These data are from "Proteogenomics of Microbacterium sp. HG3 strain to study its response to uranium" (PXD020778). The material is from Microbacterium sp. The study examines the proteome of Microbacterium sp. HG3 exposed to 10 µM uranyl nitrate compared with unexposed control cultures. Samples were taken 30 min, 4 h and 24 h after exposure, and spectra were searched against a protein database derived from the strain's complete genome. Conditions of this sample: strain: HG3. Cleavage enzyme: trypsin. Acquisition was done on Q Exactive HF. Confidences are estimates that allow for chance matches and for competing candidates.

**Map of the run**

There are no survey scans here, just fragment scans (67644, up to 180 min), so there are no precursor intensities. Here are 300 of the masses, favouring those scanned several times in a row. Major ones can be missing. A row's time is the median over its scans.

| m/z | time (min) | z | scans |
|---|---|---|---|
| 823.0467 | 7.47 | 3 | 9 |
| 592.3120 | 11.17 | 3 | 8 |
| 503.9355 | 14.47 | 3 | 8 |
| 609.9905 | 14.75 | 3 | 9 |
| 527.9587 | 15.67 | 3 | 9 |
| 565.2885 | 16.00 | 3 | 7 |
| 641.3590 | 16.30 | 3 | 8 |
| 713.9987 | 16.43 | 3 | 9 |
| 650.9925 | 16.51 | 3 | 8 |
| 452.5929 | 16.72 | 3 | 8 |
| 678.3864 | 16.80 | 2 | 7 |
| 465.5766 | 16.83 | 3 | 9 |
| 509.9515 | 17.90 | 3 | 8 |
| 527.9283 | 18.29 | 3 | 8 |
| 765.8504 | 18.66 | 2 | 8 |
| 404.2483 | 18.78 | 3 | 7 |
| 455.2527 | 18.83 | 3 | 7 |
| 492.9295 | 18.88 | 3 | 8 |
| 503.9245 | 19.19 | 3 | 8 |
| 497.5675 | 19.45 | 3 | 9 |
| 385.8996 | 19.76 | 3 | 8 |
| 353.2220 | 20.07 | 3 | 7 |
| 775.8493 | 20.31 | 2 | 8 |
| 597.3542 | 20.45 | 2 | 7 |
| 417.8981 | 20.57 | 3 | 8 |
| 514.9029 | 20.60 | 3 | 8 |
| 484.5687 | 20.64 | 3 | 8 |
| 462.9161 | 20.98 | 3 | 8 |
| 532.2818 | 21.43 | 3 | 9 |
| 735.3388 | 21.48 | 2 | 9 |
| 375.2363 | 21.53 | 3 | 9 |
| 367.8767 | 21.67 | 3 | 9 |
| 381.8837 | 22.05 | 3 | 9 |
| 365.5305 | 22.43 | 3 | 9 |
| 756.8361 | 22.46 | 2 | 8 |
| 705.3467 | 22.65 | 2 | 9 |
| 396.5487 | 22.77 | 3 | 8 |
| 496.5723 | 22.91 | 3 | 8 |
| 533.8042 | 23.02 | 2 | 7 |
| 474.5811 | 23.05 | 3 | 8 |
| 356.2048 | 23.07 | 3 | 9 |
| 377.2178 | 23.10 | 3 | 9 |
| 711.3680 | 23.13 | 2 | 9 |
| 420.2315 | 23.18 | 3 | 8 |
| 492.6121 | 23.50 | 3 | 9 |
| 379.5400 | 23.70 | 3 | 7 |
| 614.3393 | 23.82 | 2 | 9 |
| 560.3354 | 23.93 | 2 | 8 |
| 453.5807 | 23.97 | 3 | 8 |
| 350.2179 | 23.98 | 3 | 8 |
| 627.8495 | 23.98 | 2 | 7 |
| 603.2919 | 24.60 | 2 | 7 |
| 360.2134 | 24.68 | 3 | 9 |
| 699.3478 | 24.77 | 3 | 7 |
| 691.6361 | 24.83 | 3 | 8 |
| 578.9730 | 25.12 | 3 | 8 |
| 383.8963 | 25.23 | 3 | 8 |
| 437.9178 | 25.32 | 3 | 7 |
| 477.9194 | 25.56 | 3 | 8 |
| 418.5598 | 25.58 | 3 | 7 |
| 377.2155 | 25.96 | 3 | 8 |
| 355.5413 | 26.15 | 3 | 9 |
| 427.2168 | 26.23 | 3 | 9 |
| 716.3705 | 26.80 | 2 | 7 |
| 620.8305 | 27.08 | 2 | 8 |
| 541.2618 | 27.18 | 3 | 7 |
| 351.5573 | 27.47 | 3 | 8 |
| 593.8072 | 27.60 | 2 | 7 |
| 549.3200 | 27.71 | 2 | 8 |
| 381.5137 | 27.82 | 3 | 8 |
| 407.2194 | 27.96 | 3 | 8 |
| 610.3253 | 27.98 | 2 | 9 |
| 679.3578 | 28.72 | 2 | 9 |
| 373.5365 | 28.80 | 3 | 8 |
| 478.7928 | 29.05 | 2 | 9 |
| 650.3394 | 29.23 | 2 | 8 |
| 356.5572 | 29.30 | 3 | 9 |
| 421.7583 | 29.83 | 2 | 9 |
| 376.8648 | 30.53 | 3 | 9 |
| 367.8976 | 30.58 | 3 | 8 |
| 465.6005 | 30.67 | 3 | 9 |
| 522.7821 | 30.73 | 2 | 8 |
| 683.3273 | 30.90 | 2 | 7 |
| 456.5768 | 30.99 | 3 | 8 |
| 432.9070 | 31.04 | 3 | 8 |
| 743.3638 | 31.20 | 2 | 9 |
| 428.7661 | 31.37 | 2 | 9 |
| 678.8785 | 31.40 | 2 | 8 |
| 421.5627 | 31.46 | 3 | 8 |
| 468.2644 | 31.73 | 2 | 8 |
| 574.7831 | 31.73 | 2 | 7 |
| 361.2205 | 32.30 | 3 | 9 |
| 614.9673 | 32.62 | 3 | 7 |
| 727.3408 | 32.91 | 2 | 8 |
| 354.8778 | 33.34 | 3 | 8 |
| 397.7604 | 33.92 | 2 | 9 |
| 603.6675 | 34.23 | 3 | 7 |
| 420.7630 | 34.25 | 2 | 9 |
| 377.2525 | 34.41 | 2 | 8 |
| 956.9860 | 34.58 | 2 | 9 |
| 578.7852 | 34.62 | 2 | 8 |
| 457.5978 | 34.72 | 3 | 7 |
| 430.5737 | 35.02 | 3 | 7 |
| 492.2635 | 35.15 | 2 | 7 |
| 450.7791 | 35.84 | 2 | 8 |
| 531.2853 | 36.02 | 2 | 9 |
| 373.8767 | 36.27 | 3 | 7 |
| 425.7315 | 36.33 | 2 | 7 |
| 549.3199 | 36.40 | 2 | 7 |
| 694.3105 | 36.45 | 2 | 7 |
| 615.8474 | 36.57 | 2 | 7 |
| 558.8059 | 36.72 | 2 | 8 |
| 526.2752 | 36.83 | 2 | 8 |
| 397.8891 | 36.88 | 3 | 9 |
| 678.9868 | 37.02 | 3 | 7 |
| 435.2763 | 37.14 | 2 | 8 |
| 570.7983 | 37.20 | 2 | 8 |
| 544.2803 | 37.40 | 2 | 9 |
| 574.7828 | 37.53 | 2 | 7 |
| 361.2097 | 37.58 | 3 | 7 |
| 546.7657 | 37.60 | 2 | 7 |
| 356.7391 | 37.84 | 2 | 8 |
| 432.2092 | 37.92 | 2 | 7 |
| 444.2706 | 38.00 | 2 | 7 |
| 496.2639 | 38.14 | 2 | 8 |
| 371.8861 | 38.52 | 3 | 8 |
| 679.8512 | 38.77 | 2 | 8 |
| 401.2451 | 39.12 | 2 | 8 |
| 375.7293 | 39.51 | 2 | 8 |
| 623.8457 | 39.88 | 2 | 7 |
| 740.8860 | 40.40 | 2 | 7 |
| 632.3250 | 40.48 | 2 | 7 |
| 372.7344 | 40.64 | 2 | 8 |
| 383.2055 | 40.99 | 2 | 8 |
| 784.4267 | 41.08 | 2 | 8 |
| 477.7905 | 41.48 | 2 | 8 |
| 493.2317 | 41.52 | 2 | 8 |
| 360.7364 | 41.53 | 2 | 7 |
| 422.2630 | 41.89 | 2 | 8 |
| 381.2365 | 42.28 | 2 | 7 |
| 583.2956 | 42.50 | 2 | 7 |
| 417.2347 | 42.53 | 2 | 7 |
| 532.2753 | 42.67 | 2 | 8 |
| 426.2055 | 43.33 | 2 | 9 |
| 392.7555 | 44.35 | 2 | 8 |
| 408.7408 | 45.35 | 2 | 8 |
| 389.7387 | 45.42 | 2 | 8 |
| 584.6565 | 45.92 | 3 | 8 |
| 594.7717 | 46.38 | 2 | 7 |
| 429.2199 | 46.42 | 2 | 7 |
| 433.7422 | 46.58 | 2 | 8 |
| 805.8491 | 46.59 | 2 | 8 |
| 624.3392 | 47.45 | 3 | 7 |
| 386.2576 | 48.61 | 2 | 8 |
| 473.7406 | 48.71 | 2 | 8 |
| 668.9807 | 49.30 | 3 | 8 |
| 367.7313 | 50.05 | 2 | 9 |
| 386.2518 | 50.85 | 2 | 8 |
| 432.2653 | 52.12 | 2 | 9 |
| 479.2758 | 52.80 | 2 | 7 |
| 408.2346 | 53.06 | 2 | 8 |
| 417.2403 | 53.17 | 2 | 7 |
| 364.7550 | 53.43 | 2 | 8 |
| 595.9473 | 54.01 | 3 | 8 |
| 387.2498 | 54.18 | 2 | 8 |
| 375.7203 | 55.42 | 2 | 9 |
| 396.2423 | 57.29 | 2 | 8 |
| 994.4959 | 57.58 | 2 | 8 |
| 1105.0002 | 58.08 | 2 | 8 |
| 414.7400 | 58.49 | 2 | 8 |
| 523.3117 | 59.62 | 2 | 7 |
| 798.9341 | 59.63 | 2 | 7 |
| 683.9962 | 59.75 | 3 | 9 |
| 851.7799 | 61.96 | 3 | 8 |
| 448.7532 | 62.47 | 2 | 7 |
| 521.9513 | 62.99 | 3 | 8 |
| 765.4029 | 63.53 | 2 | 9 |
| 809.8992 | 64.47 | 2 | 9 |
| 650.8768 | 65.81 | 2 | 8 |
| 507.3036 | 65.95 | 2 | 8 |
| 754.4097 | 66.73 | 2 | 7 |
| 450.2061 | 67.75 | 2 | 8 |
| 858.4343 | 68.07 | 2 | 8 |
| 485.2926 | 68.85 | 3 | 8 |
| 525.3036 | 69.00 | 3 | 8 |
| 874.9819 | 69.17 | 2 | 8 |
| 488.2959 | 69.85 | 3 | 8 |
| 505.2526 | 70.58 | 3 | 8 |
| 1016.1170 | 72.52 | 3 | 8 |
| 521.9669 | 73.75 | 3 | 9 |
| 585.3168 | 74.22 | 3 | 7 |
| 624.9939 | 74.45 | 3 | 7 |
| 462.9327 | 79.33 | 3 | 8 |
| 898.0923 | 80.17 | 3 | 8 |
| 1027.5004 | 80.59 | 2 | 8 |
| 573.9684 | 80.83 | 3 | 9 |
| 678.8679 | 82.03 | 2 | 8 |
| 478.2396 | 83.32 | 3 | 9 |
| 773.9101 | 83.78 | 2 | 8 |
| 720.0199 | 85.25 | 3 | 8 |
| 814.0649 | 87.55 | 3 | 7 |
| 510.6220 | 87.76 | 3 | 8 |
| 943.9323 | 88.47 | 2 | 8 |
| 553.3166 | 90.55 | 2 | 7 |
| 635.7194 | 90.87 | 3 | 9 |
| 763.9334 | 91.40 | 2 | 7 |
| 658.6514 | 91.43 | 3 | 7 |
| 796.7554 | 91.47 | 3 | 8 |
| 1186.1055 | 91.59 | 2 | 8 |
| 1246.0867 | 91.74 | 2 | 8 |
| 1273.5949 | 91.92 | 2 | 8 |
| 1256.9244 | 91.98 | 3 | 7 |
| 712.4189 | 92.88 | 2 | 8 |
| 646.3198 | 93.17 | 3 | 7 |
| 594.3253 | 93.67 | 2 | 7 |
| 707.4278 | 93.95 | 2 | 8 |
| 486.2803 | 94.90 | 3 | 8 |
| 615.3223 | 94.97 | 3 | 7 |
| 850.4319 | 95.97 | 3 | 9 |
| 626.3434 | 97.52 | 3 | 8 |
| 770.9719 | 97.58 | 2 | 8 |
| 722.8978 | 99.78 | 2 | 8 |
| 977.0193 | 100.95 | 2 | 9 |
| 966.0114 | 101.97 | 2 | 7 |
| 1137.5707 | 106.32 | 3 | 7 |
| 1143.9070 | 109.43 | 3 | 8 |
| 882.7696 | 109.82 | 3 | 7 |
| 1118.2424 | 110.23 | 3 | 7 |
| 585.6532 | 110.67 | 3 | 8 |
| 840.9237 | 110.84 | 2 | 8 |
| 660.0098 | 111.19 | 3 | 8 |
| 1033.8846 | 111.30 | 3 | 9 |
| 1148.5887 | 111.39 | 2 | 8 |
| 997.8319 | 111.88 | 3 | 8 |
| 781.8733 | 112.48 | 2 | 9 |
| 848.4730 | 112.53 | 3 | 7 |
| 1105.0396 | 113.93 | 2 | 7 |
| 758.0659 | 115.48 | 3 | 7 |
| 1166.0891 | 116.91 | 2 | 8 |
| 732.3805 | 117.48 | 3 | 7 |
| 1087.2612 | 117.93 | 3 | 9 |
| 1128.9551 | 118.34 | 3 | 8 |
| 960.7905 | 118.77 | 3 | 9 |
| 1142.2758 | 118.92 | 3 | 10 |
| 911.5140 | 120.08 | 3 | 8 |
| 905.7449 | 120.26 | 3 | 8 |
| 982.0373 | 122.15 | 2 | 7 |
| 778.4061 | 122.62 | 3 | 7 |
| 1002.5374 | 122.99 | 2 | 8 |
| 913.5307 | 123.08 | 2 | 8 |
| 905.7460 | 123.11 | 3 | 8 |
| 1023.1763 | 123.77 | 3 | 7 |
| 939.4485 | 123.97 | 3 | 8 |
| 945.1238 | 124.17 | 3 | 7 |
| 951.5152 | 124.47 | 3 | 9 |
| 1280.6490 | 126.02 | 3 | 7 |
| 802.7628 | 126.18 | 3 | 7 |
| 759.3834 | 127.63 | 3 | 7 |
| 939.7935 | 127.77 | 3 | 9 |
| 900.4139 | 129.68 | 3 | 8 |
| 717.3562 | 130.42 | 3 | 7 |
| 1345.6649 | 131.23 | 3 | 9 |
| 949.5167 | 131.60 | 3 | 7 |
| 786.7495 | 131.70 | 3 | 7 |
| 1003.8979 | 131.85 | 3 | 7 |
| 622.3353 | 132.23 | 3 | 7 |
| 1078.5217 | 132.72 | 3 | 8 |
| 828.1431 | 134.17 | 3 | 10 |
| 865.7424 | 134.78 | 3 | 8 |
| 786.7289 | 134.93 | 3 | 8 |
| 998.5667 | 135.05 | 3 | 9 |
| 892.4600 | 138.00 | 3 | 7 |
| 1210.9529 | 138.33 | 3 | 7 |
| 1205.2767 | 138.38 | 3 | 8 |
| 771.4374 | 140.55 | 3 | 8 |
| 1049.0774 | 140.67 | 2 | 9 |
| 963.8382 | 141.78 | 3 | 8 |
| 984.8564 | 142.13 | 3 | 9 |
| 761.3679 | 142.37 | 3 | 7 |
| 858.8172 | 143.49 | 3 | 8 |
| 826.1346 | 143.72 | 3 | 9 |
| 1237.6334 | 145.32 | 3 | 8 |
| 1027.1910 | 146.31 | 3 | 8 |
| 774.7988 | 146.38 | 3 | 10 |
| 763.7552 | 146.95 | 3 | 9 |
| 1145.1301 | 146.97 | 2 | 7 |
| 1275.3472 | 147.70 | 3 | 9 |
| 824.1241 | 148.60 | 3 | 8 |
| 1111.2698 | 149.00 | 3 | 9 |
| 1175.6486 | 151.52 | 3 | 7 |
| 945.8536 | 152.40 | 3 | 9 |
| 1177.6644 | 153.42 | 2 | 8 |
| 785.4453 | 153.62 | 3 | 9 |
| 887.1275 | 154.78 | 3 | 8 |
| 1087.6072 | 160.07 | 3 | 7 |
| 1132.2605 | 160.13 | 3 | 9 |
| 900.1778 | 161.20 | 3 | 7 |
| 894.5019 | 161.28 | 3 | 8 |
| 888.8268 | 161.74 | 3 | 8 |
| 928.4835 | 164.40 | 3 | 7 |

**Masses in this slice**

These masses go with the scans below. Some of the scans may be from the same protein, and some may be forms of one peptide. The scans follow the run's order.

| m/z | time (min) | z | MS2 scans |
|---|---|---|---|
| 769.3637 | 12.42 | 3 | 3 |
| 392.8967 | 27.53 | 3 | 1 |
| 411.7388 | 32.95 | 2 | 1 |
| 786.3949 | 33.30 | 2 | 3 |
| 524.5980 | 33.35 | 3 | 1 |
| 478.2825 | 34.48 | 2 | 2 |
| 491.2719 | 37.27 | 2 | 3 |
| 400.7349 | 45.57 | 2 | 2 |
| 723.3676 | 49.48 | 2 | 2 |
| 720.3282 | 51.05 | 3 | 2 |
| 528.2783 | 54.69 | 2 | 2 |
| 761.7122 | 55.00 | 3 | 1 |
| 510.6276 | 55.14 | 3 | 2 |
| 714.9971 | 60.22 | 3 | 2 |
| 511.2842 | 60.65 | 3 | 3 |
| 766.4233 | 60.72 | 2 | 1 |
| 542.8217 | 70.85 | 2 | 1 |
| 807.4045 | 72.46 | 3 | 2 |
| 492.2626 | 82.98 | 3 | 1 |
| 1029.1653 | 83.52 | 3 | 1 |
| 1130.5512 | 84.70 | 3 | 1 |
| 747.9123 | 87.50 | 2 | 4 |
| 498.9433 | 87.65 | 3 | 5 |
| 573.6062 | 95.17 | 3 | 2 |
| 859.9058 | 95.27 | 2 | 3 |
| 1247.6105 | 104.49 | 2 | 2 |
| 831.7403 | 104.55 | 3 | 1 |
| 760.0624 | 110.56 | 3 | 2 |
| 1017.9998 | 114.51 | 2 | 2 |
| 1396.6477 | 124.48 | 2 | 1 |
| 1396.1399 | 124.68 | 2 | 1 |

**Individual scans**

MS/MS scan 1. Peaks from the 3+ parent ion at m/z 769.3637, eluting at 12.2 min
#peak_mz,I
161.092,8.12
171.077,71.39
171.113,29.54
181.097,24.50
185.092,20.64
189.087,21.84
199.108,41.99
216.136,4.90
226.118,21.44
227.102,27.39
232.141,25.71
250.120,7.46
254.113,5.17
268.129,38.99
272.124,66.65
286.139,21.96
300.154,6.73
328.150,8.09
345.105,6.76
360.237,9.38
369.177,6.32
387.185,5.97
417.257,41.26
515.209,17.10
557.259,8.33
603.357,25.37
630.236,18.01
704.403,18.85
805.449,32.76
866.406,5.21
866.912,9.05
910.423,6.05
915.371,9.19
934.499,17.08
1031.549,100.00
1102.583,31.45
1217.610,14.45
Shortlist: {"STTPTSPSTNDDAPETTSVGKGR": 0.99}
Peak assignments: a2 161.092 | b2-H2O 171.077 | internal TP-CO 171.113 | internal TP-H2O 181.097 | internal SP 185.092 | b2 189.087 | internal TP 199.108 | internal PE 227.102 | y2 232.141 | internal PTS-H2O 268.129 | b3-H2O 272.124 | internal PTS 286.139 | internal TTP 300.154 | internal PET 328.150 | internal NDD 345.105 | y3 360.237 | b4-H2O 369.177 | b4 387.185 | y4 417.257 | internal PSTND 515.209 | b6-H2O 557.259 | y6 603.357 | internal PSTNDD 630.236 | y7 704.403 | y8 805.449 | y17²⁺ 866.406 | y17²⁺ isotope 866.912 | y9 934.499 | y10 1031.549 | y11 1102.583 | y12 1217.610

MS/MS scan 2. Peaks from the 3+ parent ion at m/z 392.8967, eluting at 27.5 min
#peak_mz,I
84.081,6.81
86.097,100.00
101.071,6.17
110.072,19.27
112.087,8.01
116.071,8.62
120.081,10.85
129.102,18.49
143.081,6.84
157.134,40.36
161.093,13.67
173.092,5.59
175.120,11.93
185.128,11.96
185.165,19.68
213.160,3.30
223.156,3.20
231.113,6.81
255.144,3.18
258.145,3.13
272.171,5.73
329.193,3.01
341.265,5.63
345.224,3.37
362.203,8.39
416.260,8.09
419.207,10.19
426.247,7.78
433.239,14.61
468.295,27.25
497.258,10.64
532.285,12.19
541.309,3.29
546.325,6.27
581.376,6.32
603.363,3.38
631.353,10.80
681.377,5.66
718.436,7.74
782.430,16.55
Shortlist: {"FRDLVIASQK": 0.99}
Source protein: Carbamoyl phosphate synthase small chain (carA, A0A4Y4B5E5, Microbacterium maritypicum)
Peak assignments: immonium K-NH3 84.081 | immonium L/I 86.097 | immonium Q 101.071 | immonium R-NH3 112.087 | immonium F 120.081 | y1-H2O 129.102 | y3-NH3²⁺ 173.092 | y2-NH3 258.145 | y3 362.203 | b3 419.207 | y4 433.239 | b4 532.285 | y5 546.325 | a5 603.363 | b5 631.353

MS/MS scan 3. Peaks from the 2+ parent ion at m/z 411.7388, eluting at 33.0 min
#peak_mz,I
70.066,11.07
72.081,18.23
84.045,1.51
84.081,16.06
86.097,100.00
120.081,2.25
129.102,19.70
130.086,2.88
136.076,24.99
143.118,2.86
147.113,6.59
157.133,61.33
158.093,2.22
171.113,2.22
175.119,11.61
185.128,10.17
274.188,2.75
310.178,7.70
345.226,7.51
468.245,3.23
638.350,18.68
Shortlist: {"ALGLGTYK": 0.99}
Source protein: Carbamoyl phosphate synthase small chain (carA, A0A4Y4B5E5, Microbacterium maritypicum)
Peak assignments: immonium K-NH3 84.081 | immonium L/I 86.097 | y1-H2O 129.102 | y1-NH3 130.086 | immonium Y 136.076 | internal LG-CO 143.118 | y1 147.113 | a2 157.133 | internal LG 171.113 | b2 185.128 | y2 310.178 | y4 468.245 | y6 638.350

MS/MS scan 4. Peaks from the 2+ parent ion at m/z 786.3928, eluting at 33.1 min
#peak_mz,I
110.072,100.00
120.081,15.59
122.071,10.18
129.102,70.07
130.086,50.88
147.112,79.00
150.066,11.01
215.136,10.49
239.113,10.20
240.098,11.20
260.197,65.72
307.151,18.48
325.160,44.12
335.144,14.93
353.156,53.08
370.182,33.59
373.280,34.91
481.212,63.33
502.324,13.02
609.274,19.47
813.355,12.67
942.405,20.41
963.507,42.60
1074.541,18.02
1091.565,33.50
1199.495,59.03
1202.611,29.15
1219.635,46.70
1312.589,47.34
Shortlist: {"GGTHQQGFEQELLK": 0.99}
Source protein: DNA topoisomerase (ATP-hydrolyzing) (MLI01_19720, A0A4Y4BAE8, Microbacterium maritypicum)
Peak assignments: immonium H 110.072 | immonium F 120.081 | y1-H2O 129.102 | y1-NH3 130.086 | y1 147.112 | internal TH 239.113 | y2 260.197 | a4 325.160 | b4-H2O 335.144 | b4 353.156 | y3 373.280 | b5 481.212 | y4 502.324 | b6 609.274 | b8 813.355 | b9 942.405 | y8 963.507 | y9-NH3 1074.541 | y9 1091.565 | b11 1199.495 | y10-NH3 1202.611 | y10 1219.635 | b12 1312.589

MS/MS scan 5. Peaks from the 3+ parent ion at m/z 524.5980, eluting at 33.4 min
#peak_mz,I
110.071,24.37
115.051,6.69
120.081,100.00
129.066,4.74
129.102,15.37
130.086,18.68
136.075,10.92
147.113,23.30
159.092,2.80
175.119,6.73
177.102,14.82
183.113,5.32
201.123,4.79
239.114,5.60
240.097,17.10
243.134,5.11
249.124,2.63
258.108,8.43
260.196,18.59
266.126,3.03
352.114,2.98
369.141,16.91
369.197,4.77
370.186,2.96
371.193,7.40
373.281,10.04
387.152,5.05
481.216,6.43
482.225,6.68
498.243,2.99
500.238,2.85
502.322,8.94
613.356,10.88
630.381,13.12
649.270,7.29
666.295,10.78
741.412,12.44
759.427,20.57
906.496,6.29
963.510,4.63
The same neutral mass as scan 4, at another charge and at about the same time. Recurring here: that scan's b5, y1, y2, y3, y4 and y8.
Shortlist: {"GGTHQQGFEQELLK": 0.99}
Source protein: DNA topoisomerase (ATP-hydrolyzing) (MLI01_19720, A0A4Y4BAE8, Microbacterium maritypicum)
Peak assignments: immonium H 110.071 | b2 115.051 | immonium F 120.081 | y1-H2O 129.102 | y1-NH3 130.086 | y1 147.113 | internal TH 239.114 | internal EQ-H2O 240.097 | internal EL 243.134 | internal EQ 258.108 | y2 260.196 | internal HQ 266.126 | internal EQE-H2O 369.141 | internal QEL 371.193 | y3 373.281 | internal EQE 387.152 | b5 481.216 | internal EQEL 500.238 | y4 502.322 | y5-NH3 613.356 | y5 630.381 | b7-NH3 649.270 | b7 666.295 | y6-H2O 741.412 | y6 759.427 | y7 906.496 | y8 963.510

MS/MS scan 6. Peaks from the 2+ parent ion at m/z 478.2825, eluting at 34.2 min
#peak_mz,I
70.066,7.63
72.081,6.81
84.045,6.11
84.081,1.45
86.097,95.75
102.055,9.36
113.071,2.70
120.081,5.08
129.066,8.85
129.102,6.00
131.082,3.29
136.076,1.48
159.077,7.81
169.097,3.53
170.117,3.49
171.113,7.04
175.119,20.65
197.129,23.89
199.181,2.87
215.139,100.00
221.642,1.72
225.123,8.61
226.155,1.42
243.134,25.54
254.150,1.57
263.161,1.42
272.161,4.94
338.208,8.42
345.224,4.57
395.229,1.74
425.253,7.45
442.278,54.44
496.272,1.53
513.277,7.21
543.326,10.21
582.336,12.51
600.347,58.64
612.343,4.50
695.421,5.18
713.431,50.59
Shortlist: {"EILGTPAVR": 0.99}
Source protein: DNA topoisomerase (ATP-hydrolyzing) (MLI01_19720, A0A4Y4BAE8, Microbacterium maritypicum)
Peak assignments: immonium P 70.066 | immonium V 72.081 | immonium E-H2O 84.045 | immonium L/I 86.097 | a1 102.055 | internal GT-CO 131.082 | internal GT 159.077 | internal PA 169.097 | internal LG 171.113 | y1 175.119 | a2 215.139 | y4²⁺ 221.642 | b2-H2O 225.123 | b2 243.134 | internal LGT-H2O 254.150 | y5-H2O²⁺ 263.161 | internal LGT 272.161 | b3-H2O 338.208 | y3 345.224 | b4-H2O 395.229 | y4-NH3 425.253 | y4 442.278 | y5 543.326 | y6-H2O 582.336 | y6 600.347 | y7-H2O 695.421 | y7 713.431

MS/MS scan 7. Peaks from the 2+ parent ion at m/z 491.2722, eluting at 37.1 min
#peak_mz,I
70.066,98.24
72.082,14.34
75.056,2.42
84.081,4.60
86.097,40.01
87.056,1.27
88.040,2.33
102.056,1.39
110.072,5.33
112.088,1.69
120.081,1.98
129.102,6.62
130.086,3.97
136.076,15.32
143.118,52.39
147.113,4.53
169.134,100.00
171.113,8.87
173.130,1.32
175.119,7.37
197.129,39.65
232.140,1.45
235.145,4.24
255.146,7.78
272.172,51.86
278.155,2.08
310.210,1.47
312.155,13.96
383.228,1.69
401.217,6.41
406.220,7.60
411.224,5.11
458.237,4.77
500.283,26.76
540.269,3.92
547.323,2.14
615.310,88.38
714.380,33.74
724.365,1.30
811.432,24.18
Shortlist: {"GIPVDVEPR": 0.99}
Source protein: DNA topoisomerase (ATP-hydrolyzing) (MLI01_19720, A0A4Y4BAE8, Microbacterium maritypicum)
Peak assignments: immonium P 70.066 | immonium V 72.082 | immonium L/I 86.097 | immonium D 88.040 | immonium E 102.056 | immonium R-NH3 112.088 | a2 143.118 | internal PV-CO 169.134 | b2 171.113 | y1 175.119 | internal PV 197.129 | y2-NH3 255.146 | y2 272.172 | internal IPV 310.210 | internal PVD 312.155 | y3 401.217 | y7²⁺ 406.220 | internal PVDV 411.224 | y4 500.283 | internal PVDVE 540.269 | y5 615.310 | y6 714.380 | y7 811.432

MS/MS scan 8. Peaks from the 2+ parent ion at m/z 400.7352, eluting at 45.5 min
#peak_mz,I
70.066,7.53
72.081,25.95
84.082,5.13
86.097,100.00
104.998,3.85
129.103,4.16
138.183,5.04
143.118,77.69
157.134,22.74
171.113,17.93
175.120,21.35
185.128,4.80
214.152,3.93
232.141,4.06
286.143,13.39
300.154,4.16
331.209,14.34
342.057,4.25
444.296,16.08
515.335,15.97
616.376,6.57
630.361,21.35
Shortlist: {"GLDALVGR": 0.99}
Peak assignments: immonium V 72.081 | immonium L/I 86.097 | a2 143.118 | internal AL-CO 157.134 | b2 171.113 | y1 175.120 | internal AL 185.128 | y2 232.141 | b3 286.143 | y3 331.209 | y4 444.296 | y5 515.335 | y6 630.361

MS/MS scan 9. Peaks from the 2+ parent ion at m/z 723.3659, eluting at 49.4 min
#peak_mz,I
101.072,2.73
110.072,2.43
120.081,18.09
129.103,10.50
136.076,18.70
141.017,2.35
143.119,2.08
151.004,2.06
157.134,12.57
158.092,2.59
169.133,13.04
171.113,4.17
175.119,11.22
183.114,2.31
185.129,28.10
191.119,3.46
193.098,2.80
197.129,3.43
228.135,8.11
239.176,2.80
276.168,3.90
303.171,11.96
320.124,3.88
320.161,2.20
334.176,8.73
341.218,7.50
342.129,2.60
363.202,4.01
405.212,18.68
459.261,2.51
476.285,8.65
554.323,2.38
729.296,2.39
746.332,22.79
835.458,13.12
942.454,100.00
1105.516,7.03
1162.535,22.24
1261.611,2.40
Shortlist: {"LAVGYPVPEDETR": 0.99}
Peak assignments: immonium Y 136.076 | internal AV-CO 143.119 | a2 157.134 | y1-NH3 158.092 | internal PV-CO 169.133 | internal AV 171.113 | y1 175.119 | b2 185.129 | internal PV 197.129 | internal AVG 228.135 | y2 276.168 | internal VGY 320.161 | b4 341.218 | internal PED 342.129 | y3 405.212 | y6 746.332 | y8 942.454 | y9 1105.516 | y10 1162.535 | y11 1261.611

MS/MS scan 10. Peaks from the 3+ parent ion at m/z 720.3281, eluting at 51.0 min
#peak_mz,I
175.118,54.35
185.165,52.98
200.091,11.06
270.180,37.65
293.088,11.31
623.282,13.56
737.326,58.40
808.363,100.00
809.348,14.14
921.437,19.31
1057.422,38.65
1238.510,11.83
Shortlist: {"YKGLGEM[Oxidation]DAEQLANTTMDR": 0.90}
Source protein: DNA topoisomerase (ATP-hydrolyzing) (MLI01_19720, A0A4Y4BAE8, Microbacterium maritypicum)
Peak assignments: y1 175.118 | y5 623.282 | y6 737.326 | y7 808.363 | y8 921.437

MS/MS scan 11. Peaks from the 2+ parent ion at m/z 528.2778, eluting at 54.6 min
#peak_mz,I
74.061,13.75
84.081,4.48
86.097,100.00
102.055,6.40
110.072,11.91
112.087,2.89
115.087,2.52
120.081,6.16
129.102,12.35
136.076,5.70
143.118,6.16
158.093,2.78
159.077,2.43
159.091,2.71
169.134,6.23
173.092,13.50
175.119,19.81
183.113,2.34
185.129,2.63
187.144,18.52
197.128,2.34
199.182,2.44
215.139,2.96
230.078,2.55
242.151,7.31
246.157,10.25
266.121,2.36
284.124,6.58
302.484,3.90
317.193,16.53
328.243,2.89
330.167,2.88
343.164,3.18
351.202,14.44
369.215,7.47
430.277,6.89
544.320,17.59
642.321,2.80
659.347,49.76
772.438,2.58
Shortlist: {"[Gln->pyro-Glu]-QATIDNLAAR": 0.99}
Source protein: Carbamoyl phosphate synthase small chain (carA, A0A4Y4B5E5, Microbacterium maritypicum)
Peak assignments: immonium T 74.061 | immonium L/I 86.097 | immonium R-NH3 112.087 | y1-NH3 158.093 | internal AT 173.092 | y1 175.119 | internal LA 185.129 | internal TI-CO 187.144 | internal TI-H2O 197.128 | internal TI 215.139 | internal DN 230.078 | y2 246.157 | b3 284.124 | y3 317.193 | internal TID 330.167 | internal IDN 343.164 | y4 430.277 | y5 544.320 | y6-NH3 642.321 | y6 659.347 | y7 772.438

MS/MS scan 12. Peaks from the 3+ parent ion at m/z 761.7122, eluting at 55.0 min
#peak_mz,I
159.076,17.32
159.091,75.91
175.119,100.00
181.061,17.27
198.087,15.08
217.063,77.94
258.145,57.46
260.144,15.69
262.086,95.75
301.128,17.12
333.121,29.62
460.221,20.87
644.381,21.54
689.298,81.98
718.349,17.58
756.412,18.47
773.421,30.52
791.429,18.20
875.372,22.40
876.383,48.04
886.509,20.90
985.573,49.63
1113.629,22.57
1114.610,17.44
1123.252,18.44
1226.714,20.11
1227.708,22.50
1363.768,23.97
Shortlist: {"M[Oxidation]NAEYSAHHLQVLEGLEAVR": 0.99}
Source protein: DNA topoisomerase (ATP-hydrolyzing) (MLI01_19720, A0A4Y4BAE8, Microbacterium maritypicum)
Peak assignments: internal SA 159.076 | y1 175.119 | b2-CH4SO 198.087 | b2 262.086 | b3 333.121 | y6 644.381 | y7 773.421 | y8 886.509 | y9 985.573 | y10 1113.629 | y11 1226.714 | y11 isotope 1227.708 | y12 1363.768

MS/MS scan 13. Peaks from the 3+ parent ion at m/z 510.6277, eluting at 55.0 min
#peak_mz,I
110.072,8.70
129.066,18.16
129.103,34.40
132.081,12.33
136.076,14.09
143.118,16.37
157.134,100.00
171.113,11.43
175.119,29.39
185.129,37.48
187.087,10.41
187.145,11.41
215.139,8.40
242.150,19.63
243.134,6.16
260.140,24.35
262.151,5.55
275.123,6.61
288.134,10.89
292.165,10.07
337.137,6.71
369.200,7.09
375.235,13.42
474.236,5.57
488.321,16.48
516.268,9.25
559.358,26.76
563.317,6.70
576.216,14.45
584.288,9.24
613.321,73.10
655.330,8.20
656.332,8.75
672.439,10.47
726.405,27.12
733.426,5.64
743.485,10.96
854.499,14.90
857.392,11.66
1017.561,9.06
Relative to scan 3, this peptide measures about 707.40 Da heavier. The peaks in common include that scan's b2. Shifted by that mass: that scan's y1 to 854.499 (y7 here), y2 to 1017.561 (y8 here).
Shortlist: {"ALGLGTYKLPFGHR": 0.90}
Source protein: Carbamoyl phosphate synthase small chain (carA, A0A4Y4B5E5, Microbacterium maritypicum)
Peak assignments: immonium H 110.072 | immonium Y 136.076 | internal LG-CO 143.118 | a2 157.134 | internal LG 171.113 | y1 175.119 | b2 185.129 | b3 242.150 | internal YK 292.165 | y3 369.200 | y4 516.268 | y5 613.321 | y6 726.405 | y7 854.499 | y8 1017.561

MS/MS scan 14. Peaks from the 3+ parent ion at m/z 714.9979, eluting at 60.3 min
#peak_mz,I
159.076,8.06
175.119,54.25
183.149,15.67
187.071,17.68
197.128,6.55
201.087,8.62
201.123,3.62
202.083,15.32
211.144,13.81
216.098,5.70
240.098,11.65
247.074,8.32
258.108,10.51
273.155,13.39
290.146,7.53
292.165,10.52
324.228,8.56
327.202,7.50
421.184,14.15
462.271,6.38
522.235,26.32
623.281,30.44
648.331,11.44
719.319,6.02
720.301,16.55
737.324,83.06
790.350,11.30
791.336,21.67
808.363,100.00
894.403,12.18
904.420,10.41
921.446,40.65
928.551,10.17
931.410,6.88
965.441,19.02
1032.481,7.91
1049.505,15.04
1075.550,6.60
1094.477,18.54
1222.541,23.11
Compared with scan 10, this peptide measures about 15.99 Da lighter. The peaks in common include scan 10's y1, y5, y6, y7 and y8.
Shortlist: {"YKGLGEMDAEQLANTTMDR": 0.99}
Source protein: DNA topoisomerase (ATP-hydrolyzing) (MLI01_19720, A0A4Y4BAE8, Microbacterium maritypicum)
Peak assignments: internal GE-CO 159.076 | y1 175.119 | internal GE 187.071 | internal AE 201.087 | internal NT 216.098 | internal EQ-H2O 240.098 | internal MD 247.074 | internal EQ 258.108 | y2 290.146 | b2 292.165 | y3 421.184 | b4 462.271 | y4 522.235 | y5 623.281 | b6 648.331 | y6-H2O 719.319 | y6-NH3 720.301 | y6 737.324 | y7-H2O 790.350 | y7-NH3 791.336 | y7 808.363 | b8 894.403 | y8-NH3 904.420 | y8 921.446 | b9 965.441 | y9-NH3 1032.481 | y9 1049.505 | b10 1094.477 | b11 1222.541

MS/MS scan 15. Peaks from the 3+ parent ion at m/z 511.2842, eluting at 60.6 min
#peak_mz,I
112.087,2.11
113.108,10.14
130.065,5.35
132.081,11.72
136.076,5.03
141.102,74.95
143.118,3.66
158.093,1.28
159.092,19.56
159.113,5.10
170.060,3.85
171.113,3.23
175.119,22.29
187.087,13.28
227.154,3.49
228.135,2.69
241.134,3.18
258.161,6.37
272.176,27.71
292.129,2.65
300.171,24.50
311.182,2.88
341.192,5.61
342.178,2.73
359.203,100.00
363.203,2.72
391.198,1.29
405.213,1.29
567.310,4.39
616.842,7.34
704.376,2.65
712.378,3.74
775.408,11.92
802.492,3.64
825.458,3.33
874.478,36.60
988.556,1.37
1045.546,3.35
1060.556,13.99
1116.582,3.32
Shortlist: {"IWVAGYIVRDPSR": 0.90}
Source protein: Carbamoyl phosphate synthase small chain (carA, A0A4Y4B5E5, Microbacterium maritypicum)
Peak assignments: immonium R-NH3 112.087 | immonium Y 136.076 | internal VA-CO 143.118 | y1-NH3 158.093 | immonium W 159.092 | internal VA 171.113 | y1 175.119 | internal VAG 228.135 | a2 272.176 | internal AGY 292.129 | b2 300.171 | y3-H2O 341.192 | y3-NH3 342.178 | y3 359.203 | internal VAGY 391.198 | internal AGYI 405.213 | y10²⁺ 567.310 | y11²⁺ 616.842 | y6-NH3 712.378 | y7-NH3 825.458 | y9-NH3 1045.546 | y10-NH3 1116.582

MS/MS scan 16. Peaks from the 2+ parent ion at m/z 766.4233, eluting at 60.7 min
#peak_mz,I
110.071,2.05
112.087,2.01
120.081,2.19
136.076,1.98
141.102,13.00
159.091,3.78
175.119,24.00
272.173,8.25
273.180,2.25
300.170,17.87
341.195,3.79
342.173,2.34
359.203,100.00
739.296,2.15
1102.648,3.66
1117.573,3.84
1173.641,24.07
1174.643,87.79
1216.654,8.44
Same neutral mass as scan 15, at another charge and at about the same time. Recurring here: scan 15's b2, y1 and y3.
Shortlist: {"IWVAGYIVRDPSR": 0.90}
Source protein: Carbamoyl phosphate synthase small chain (carA, A0A4Y4B5E5, Microbacterium maritypicum)
Peak assignments: immonium R-NH3 112.087 | immonium Y 136.076 | immonium W 159.091 | y1 175.119 | a2 272.173 | b2 300.170 | y3-H2O 341.195 | y3-NH3 342.173 | y3 359.203 | b10 1173.641

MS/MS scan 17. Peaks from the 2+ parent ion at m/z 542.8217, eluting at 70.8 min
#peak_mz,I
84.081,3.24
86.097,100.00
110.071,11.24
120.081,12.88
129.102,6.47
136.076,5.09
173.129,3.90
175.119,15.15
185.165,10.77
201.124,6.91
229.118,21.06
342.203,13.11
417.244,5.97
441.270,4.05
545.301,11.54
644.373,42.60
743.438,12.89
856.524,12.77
Shortlist: {"LDLVVQLER": 0.99}
Peak assignments: immonium L/I 86.097 | y1 175.119 | a2 201.124 | b2 229.118 | b3 342.203 | y3 417.244 | b4 441.270 | y4 545.301 | y5 644.373 | y6 743.438 | y7 856.524

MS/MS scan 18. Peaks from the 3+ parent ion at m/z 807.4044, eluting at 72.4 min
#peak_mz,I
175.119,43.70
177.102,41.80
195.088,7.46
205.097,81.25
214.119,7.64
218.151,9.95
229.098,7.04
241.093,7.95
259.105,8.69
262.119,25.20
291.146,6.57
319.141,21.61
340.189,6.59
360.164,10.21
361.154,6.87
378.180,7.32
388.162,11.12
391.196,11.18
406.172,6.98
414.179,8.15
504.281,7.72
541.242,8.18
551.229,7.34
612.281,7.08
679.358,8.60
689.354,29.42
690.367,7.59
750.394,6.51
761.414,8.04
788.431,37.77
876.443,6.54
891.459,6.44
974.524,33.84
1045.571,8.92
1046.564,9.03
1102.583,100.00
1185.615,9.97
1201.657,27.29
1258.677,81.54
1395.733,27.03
Shortlist: {"FGGGSYAASGGLHGVGASVVNALSER": 0.99}
Source protein: DNA topoisomerase (ATP-hydrolyzing) (MLI01_19720, A0A4Y4BAE8, Microbacterium maritypicum)
Peak assignments: y1 175.119 | a2 177.102 | internal HG 195.088 | b2 205.097 | internal VN 214.119 | internal GGGS 259.105 | b3 262.119 | a4 291.146 | b4 319.141 | a5 378.180 | b5-H2O 388.162 | y3 391.196 | b5 406.172 | y4 504.281 | b6-H2O 551.229 | y6 689.354 | y7 788.431 | y9 974.524 | y10 1045.571 | y11 1102.583 | y12 1201.657 | y13 1258.677 | y14 1395.733

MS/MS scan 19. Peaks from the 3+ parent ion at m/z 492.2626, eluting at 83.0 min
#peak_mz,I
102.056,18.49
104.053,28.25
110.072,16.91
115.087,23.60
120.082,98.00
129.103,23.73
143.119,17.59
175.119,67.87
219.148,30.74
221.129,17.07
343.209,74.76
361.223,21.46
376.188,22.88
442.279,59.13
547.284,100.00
Shortlist: {"VFELLMGNEVAPR": 0.90}
Source protein: DNA topoisomerase (ATP-hydrolyzing) (MLI01_19720, A0A4Y4BAE8, Microbacterium maritypicum)
Peak assignments: immonium E 102.056 | immonium M 104.053 | immonium F 120.082 | y1 175.119 | a2 219.148 | y3 343.209 | b3 376.188 | y4 442.279

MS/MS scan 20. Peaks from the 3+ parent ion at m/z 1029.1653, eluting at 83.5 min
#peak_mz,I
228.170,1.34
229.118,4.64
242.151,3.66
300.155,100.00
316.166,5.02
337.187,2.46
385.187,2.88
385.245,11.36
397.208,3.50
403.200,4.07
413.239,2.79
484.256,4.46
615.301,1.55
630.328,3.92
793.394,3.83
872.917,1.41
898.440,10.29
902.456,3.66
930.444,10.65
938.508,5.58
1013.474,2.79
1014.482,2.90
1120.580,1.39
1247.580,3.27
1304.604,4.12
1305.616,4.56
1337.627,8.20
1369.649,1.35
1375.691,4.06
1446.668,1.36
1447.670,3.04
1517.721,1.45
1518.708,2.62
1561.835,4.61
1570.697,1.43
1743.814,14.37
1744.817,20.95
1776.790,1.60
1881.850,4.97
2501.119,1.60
Shortlist: {"ALDIPAFSVQYHPEAAAGPHDANYLFDR": 0.90}
Source protein: Carbamoyl phosphate synthase small chain (carA, A0A4Y4B5E5, Microbacterium maritypicum)
Peak assignments: internal LD 229.118 | b3 300.155 | internal PAF 316.166 | a4 385.245 | internal DIPA 397.208 | internal PAFS 403.200 | b4 413.239 | internal PAFSVQ 630.328 | y7 898.440 | y8 1013.474 | y8 isotope 1014.482 | y10 1247.580 | y11 1304.604 | y11 isotope 1305.616 | y13 1446.668 | b27-NH3²⁺ 1447.670 | y14 1517.721 | y16 1743.814 | y16 isotope 1744.817

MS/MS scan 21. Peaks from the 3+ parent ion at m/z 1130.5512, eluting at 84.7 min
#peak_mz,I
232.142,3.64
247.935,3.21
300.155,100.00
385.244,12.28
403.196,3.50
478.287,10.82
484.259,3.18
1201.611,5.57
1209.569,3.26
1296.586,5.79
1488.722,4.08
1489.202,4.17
Shortlist: {"ALDIPAFSVQ[Deamidated]YHPEAAAGPHDANYLFDRFR": 0.25, "ALDIPAFSVQYHPEAAAGPHDANYLFDRFR isolated at M+1": 0.20, "ALDIPAFSVQYHPEAAAGPHDAN[Deamidated]YLFDRFR": 0.10}
Either deamidation, or the instrument picked a heavier isotope.
Source protein: Carbamoyl phosphate synthase small chain (carA, A0A4Y4B5E5, Microbacterium maritypicum), if the peptide is right
Peak assignments (best match): b3 300.155 | internal PAFS 403.196 | y3 478.287 | y9 1201.611 | y26²⁺ 1489.202

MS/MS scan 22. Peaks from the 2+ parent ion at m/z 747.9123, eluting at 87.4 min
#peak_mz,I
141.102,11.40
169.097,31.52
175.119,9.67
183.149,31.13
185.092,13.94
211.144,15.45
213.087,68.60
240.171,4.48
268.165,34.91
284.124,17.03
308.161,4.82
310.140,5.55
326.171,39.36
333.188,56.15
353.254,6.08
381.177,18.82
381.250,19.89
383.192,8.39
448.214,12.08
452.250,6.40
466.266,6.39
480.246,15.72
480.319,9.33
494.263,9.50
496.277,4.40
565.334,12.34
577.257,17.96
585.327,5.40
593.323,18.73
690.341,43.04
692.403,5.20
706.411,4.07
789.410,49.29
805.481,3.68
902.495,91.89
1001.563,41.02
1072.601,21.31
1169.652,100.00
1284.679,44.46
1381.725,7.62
Shortlist: {"LPDPAVLVLEDGTR": 0.99}
Source protein: Carbamoyl phosphate synthase small chain (carA, A0A4Y4B5E5, Microbacterium maritypicum)
Peak assignments: internal PA-CO 141.102 | internal PA 169.097 | y1 175.119 | a2 183.149 | internal PD-CO 185.092 | b2 211.144 | internal PD 213.087 | internal PAV 268.165 | internal DPA 284.124 | b3-H2O 308.161 | internal PDP 310.140 | b3 326.171 | y3 333.188 | internal PDPA 381.177 | internal PAVL 381.250 | internal DPAV 383.192 | y4 448.214 | a5 466.266 | internal PDPAV 480.246 | internal PAVLV 480.319 | b5 494.263 | a6 565.334 | y5 577.257 | y11²⁺ 585.327 | b6 593.323 | y6 690.341 | b7 706.411 | y7 789.410 | b8 805.481 | y8 902.495 | y9 1001.563 | y10 1072.601 | y11 1169.652 | y12 1284.679 | y13 1381.725

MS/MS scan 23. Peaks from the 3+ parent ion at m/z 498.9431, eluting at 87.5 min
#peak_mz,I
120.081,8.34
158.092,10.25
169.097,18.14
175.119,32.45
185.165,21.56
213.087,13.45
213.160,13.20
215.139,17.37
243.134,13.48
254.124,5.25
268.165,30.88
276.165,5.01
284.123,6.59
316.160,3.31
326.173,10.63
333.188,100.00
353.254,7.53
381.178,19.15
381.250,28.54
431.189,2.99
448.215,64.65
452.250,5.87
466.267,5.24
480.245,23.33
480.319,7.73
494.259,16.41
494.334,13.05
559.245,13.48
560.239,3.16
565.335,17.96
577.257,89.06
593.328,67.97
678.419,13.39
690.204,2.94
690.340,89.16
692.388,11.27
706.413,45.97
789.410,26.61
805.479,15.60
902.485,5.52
The same neutral mass as scan 22, in a different charge state and at about the same time. Shared peaks include scan 22's b8, y1, y3, y4, y5, y6, y7 and y8.
Shortlist: {"LPDPAVLVLEDGTR": 0.99}
Source protein: Carbamoyl phosphate synthase small chain (carA, A0A4Y4B5E5, Microbacterium maritypicum)
Peak assignments: y1-NH3 158.092 | internal PA 169.097 | y1 175.119 | internal VL-CO 185.165 | internal PD 213.087 | internal VL 213.160 | internal LE-CO 215.139 | internal LE 243.134 | internal PAV 268.165 | y2 276.165 | internal DPA 284.123 | y3-NH3 316.160 | b3 326.173 | y3 333.188 | internal PDPA 381.178 | internal PAVL 381.250 | y4-NH3 431.189 | y4 448.215 | a5 466.267 | internal PDPAV 480.245 | internal PAVLV 480.319 | b5 494.259 | y5-H2O 559.245 | a6 565.335 | y5 577.257 | b6 593.328 | a7 678.419 | y6 690.340 | b7 706.413 | y7 789.410 | b8 805.479 | y8 902.485

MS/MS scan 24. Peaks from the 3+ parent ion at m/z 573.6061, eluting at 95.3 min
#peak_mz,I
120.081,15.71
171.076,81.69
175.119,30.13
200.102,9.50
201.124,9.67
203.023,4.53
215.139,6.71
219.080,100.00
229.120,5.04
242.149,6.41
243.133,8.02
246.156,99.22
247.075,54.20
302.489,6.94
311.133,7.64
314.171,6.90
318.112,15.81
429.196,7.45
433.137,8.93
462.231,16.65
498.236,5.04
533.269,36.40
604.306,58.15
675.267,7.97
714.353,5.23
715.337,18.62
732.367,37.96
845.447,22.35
Shortlist: {"DMADLEAQLQAATDAR": 0.99}
Peak assignments: y1 175.119 | internal AQ 200.102 | internal DL-CO 201.124 | internal LE-CO 215.139 | a2 219.080 | internal DL 229.120 | internal QL 242.149 | internal LE 243.133 | y2 246.156 | b2 247.075 | internal LEA 314.171 | b3 318.112 | internal ADLE 429.196 | b4 433.137 | y4 462.231 | y5 533.269 | y6 604.306 | b6 675.267 | y7-H2O 714.353 | y7-NH3 715.337 | y7 732.367 | y8 845.447

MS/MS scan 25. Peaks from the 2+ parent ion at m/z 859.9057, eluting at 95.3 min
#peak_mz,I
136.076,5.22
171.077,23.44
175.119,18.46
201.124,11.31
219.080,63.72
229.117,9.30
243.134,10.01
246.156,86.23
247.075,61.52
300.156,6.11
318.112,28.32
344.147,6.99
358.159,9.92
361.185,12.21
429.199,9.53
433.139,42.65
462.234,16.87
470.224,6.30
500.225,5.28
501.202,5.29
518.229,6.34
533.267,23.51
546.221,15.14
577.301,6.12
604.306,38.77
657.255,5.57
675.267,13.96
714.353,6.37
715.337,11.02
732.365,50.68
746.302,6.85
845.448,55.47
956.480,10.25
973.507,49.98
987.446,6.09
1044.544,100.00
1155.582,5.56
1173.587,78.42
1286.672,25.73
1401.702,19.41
The same neutral mass as scan 24, at another charge and at about the same time. Shared peaks include that scan's b6, y1, y2, y4, y5, y6, y7 and y8.
Shortlist: {"DMADLEAQLQAATDAR": 0.99}
Peak assignments: y1 175.119 | internal DL-CO 201.124 | a2 219.080 | internal DL 229.117 | internal LE 243.134 | y2 246.156 | b2 247.075 | internal ADL 300.156 | b3 318.112 | internal DLE 358.159 | y3 361.185 | internal ADLE 429.199 | b4 433.139 | y4 462.234 | a5 518.229 | y5 533.267 | b5 546.221 | y6 604.306 | b6-H2O 657.255 | b6 675.267 | y7-H2O 714.353 | y7-NH3 715.337 | y7 732.365 | b7 746.302 | y8 845.448 | y9-NH3 956.480 | y9 973.507 | b9 987.446 | y10 1044.544 | y11-H2O 1155.582 | y11 1173.587 | y12 1286.672 | y13 1401.702

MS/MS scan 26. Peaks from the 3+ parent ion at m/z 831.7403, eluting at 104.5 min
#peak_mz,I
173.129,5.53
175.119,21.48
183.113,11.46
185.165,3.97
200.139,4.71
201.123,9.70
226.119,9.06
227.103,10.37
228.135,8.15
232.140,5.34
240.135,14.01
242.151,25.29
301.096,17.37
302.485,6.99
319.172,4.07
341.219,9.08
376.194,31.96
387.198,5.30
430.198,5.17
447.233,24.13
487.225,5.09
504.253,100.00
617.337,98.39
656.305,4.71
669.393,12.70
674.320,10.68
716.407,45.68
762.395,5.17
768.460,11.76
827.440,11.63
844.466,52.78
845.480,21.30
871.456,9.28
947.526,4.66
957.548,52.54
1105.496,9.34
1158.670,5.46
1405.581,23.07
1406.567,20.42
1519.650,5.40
Shortlist: {"ASVGDMLSNTEC[Carbamidomethyl]ASIIQVIGAGSGR": 0.99}
Source protein: DNA topoisomerase (ATP-hydrolyzing) (MLI01_19720, A0A4Y4BAE8, Microbacterium maritypicum)
Peak assignments: internal LS-CO 173.129 | y1 175.119 | internal LS-H2O 183.113 | internal QV-CO 200.139 | internal LS 201.123 | internal QV 228.135 | y2 232.140 | b3-H2O 240.135 | internal IQ 242.151 | y3 319.172 | internal IQV 341.219 | y4 376.194 | b5 430.198 | y5 447.233 | y6-NH3 487.225 | y6 504.253 | y7 617.337 | b7-H2O 656.305 | b7 674.320 | y8 716.407 | y9-NH3 827.440 | y9 844.466 | y10 957.548 | b11 1105.496 | b14-H2O 1405.581 | b14-NH3 1406.567 | b15-NH3 1519.650

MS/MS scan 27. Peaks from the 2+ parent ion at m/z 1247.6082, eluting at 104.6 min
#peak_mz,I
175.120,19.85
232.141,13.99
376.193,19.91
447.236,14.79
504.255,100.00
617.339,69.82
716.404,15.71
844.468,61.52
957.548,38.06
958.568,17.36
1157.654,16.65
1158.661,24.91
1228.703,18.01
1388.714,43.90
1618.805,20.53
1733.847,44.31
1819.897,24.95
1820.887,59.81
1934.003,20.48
Against scan 26, this peptide measures about 1.00 Da heavier. Shared peaks include that scan's y2, y4, y5, y6, y7, y8, y9 and y10.
Shortlist: {"ASVGDMLSN[Deamidated]TEC[Carbamidomethyl]ASIIQVIGAGSGR": 0.60, "ASVGDMLSNTEC[Carbamidomethyl]ASIIQVIGAGSGR isolated at M+1": 0.25}
Either deamidation, or the instrument picked a heavier isotope.
Source protein: DNA topoisomerase (ATP-hydrolyzing) (MLI01_19720, A0A4Y4BAE8, Microbacterium maritypicum)
Peak assignments (best match): y1 175.120 | y2 232.141 | y4 376.193 | y5 447.236 | y6 504.255 | y7 617.339 | y8 716.404 | y9 844.468 | y10 957.548 | y12 1157.654 | y13 1228.703 | y14 1388.714 | y16 1618.805 | y17 1733.847 | y18 1820.887 | y19 1934.003

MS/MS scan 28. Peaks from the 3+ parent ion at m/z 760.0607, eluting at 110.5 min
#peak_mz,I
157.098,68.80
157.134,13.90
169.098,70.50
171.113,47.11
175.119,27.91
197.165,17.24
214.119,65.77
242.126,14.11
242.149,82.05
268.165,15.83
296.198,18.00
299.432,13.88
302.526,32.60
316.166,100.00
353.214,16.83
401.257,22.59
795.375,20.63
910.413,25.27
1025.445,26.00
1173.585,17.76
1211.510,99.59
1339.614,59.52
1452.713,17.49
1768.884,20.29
Shortlist: {"GVGLALPAFIKWDDAEFC[Carbamidomethyl]LR": 0.90}
Peak assignments: b2 157.098 | internal PA 169.098 | internal GL 171.113 | y1 175.119 | b3 214.119 | internal GLA 242.149 | internal PAF 316.166 | y6 795.375 | y7 910.413 | y8 1025.445 | y9 1211.510 | y10 1339.614 | y11 1452.713

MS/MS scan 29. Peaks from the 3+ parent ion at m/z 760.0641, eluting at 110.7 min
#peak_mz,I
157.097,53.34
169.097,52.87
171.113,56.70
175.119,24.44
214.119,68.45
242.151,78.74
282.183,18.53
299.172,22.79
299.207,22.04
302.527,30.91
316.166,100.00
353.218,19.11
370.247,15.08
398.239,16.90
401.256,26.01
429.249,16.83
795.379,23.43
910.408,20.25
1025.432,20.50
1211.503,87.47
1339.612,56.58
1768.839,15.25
Same precursor as scan 28 and at about the same time. Shared peaks include scan 28's b2, b3, y1, y6, y7, y8, y9 and y10.
Shortlist: {"GVGLALPAFIKWDDAEFC[Carbamidomethyl]LR": 0.90}
Peak assignments: b2 157.097 | internal PA 169.097 | internal GL 171.113 | y1 175.119 | b3 214.119 | internal GLA 242.151 | internal ALP 282.183 | internal PAF 316.166 | internal ALPA 353.218 | a5 370.247 | b5 398.239 | internal LPAF 429.249 | y6 795.379 | y7 910.408 | y8 1025.432 | y9 1211.503 | y10 1339.612

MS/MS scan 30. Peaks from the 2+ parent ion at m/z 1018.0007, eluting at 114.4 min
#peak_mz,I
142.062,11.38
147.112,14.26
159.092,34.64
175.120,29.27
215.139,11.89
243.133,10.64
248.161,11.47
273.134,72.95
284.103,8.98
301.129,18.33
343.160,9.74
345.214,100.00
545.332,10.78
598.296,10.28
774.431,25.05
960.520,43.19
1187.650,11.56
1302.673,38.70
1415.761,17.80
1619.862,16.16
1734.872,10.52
Shortlist: {"NWDGFIDNIWTQSLPTK": 0.99}
Peak assignments: y1 147.112 | immonium W 159.092 | y2 248.161 | a2 273.134 | b2-NH3 284.103 | b2 301.129 | internal IDN 343.160 | y3 345.214 | y5 545.332 | y7 774.431 | y8 960.520 | y10 1187.650 | y11 1302.673 | y12 1415.761 | y14 1619.862 | y15 1734.872

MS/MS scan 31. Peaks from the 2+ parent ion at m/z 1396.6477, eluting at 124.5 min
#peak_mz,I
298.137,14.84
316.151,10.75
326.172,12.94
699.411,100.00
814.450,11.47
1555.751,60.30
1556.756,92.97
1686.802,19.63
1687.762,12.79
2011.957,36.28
Shortlist: {"DSLWDYPDLMPTAEDIDDPSGLVAR isolated at M+1": 0.90}
Peak assignments: b3-H2O 298.137 | b3 316.151 | internal PDL 326.172 | y7 699.411 | y8 814.450 | y15 1555.751 | y15 isotope 1556.756 | y16 1686.802 | y19 2011.957

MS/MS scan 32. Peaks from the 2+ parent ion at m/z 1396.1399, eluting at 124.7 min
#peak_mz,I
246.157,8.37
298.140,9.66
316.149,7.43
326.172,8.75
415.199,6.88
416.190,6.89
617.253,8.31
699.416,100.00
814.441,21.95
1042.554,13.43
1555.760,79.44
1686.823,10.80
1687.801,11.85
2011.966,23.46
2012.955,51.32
Shortlist: {"DSLWDYPDLMPTAEDIDDPSGLVAR": 0.90}
Peak assignments: y2 246.157 | b3-H2O 298.140 | b3 316.149 | internal PDL 326.172 | internal LWD 415.199 | b5 617.253 | y7 699.416 | y8 814.441 | y10 1042.554 | y15 1555.760 | y19 2011.966 | y19 isotope 2012.955

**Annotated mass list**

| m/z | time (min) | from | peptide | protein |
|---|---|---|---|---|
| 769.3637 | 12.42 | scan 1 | STTPTSPSTNDDAPETTSVGKGR | - |
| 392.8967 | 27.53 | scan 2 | FRDLVIASQK | carA |
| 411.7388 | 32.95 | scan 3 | ALGLGTYK | carA |
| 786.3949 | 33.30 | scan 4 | GGTHQQGFEQELLK | DNA topoisomerase (ATP-hydrolyzing) (A0A4Y4BAE8) |
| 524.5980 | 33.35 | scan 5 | GGTHQQGFEQELLK | DNA topoisomerase (ATP-hydrolyzing) (A0A4Y4BAE8) |
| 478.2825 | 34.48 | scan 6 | EILGTPAVR | DNA topoisomerase (ATP-hydrolyzing) (A0A4Y4BAE8) |
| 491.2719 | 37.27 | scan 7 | GIPVDVEPR | DNA topoisomerase (ATP-hydrolyzing) (A0A4Y4BAE8) |
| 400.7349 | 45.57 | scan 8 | GLDALVGR | - |
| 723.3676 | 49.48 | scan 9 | LAVGYPVPEDETR | - |
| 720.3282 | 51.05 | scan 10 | YKGLGEM[Oxidation]DAEQLANTTMDR | DNA topoisomerase (ATP-hydrolyzing) (A0A4Y4BAE8) |
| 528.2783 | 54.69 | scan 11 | [Gln->pyro-Glu]-QATIDNLAAR | carA |
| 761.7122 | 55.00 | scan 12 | M[Oxidation]NAEYSAHHLQVLEGLEAVR | DNA topoisomerase (ATP-hydrolyzing) (A0A4Y4BAE8) |
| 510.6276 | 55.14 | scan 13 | ALGLGTYKLPFGHR | carA |
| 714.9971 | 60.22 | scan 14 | YKGLGEMDAEQLANTTMDR | DNA topoisomerase (ATP-hydrolyzing) (A0A4Y4BAE8) |
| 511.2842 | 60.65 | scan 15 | IWVAGYIVRDPSR | carA |
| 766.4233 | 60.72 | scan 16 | IWVAGYIVRDPSR | carA |
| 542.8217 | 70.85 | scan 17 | LDLVVQLER | - |
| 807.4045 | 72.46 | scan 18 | FGGGSYAASGGLHGVGASVVNALSER | DNA topoisomerase (ATP-hydrolyzing) (A0A4Y4BAE8) |
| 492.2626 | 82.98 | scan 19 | VFELLMGNEVAPR | DNA topoisomerase (ATP-hydrolyzing) (A0A4Y4BAE8) |
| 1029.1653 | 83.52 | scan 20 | ALDIPAFSVQYHPEAAAGPHDANYLFDR | carA |
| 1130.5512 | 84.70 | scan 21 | ALDIPAFSVQ[Deamidated]YHPEAAAGPHDANYLFDRFR (only a guess) | carA, if the peptide is right |
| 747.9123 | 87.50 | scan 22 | LPDPAVLVLEDGTR | carA |
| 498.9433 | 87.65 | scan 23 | LPDPAVLVLEDGTR | carA |
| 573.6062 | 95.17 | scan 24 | DMADLEAQLQAATDAR | - |
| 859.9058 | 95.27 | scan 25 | DMADLEAQLQAATDAR | - |
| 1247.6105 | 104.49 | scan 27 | ASVGDMLSN[Deamidated]TEC[Carbamidomethyl]ASIIQVIGAGSGR (uncertain) | DNA topoisomerase (ATP-hydrolyzing) (A0A4Y4BAE8) |
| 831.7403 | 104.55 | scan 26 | ASVGDMLSNTEC[Carbamidomethyl]ASIIQVIGAGSGR | DNA topoisomerase (ATP-hydrolyzing) (A0A4Y4BAE8) |
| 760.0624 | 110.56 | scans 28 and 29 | GVGLALPAFIKWDDAEFC[Carbamidomethyl]LR | - |
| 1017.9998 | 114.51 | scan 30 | NWDGFIDNIWTQSLPTK | - |
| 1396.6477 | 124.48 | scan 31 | DSLWDYPDLMPTAEDIDDPSGLVAR isolated at M+1 | - |
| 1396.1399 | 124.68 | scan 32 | DSLWDYPDLMPTAEDIDDPSGLVAR | - |

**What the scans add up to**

- Scans 2, 3, 11, 13, 15, 16, 20, 22 and 23: 7 peptides of Carbamoyl phosphate synthase small chain (carA, A0A4Y4B5E5, Microbacterium maritypicum). These scans cover residues 15-28, 89-101, 205-214, 280-293 and 352-389 of its 392 residues. Scan 21 may belong here too.
- Scans 4, 5, 6, 7, 10, 12, 14, 18, 19, 26 and 27: 8 peptides of DNA topoisomerase (ATP-hydrolyzing) (MLI01_19720, A0A4Y4BAE8, Microbacterium maritypicum). These scans cover residues 1-20, 76-84, 103-128, 334-347, 395-403, 517-541, 639-657 and 676-688 of its 706 residues.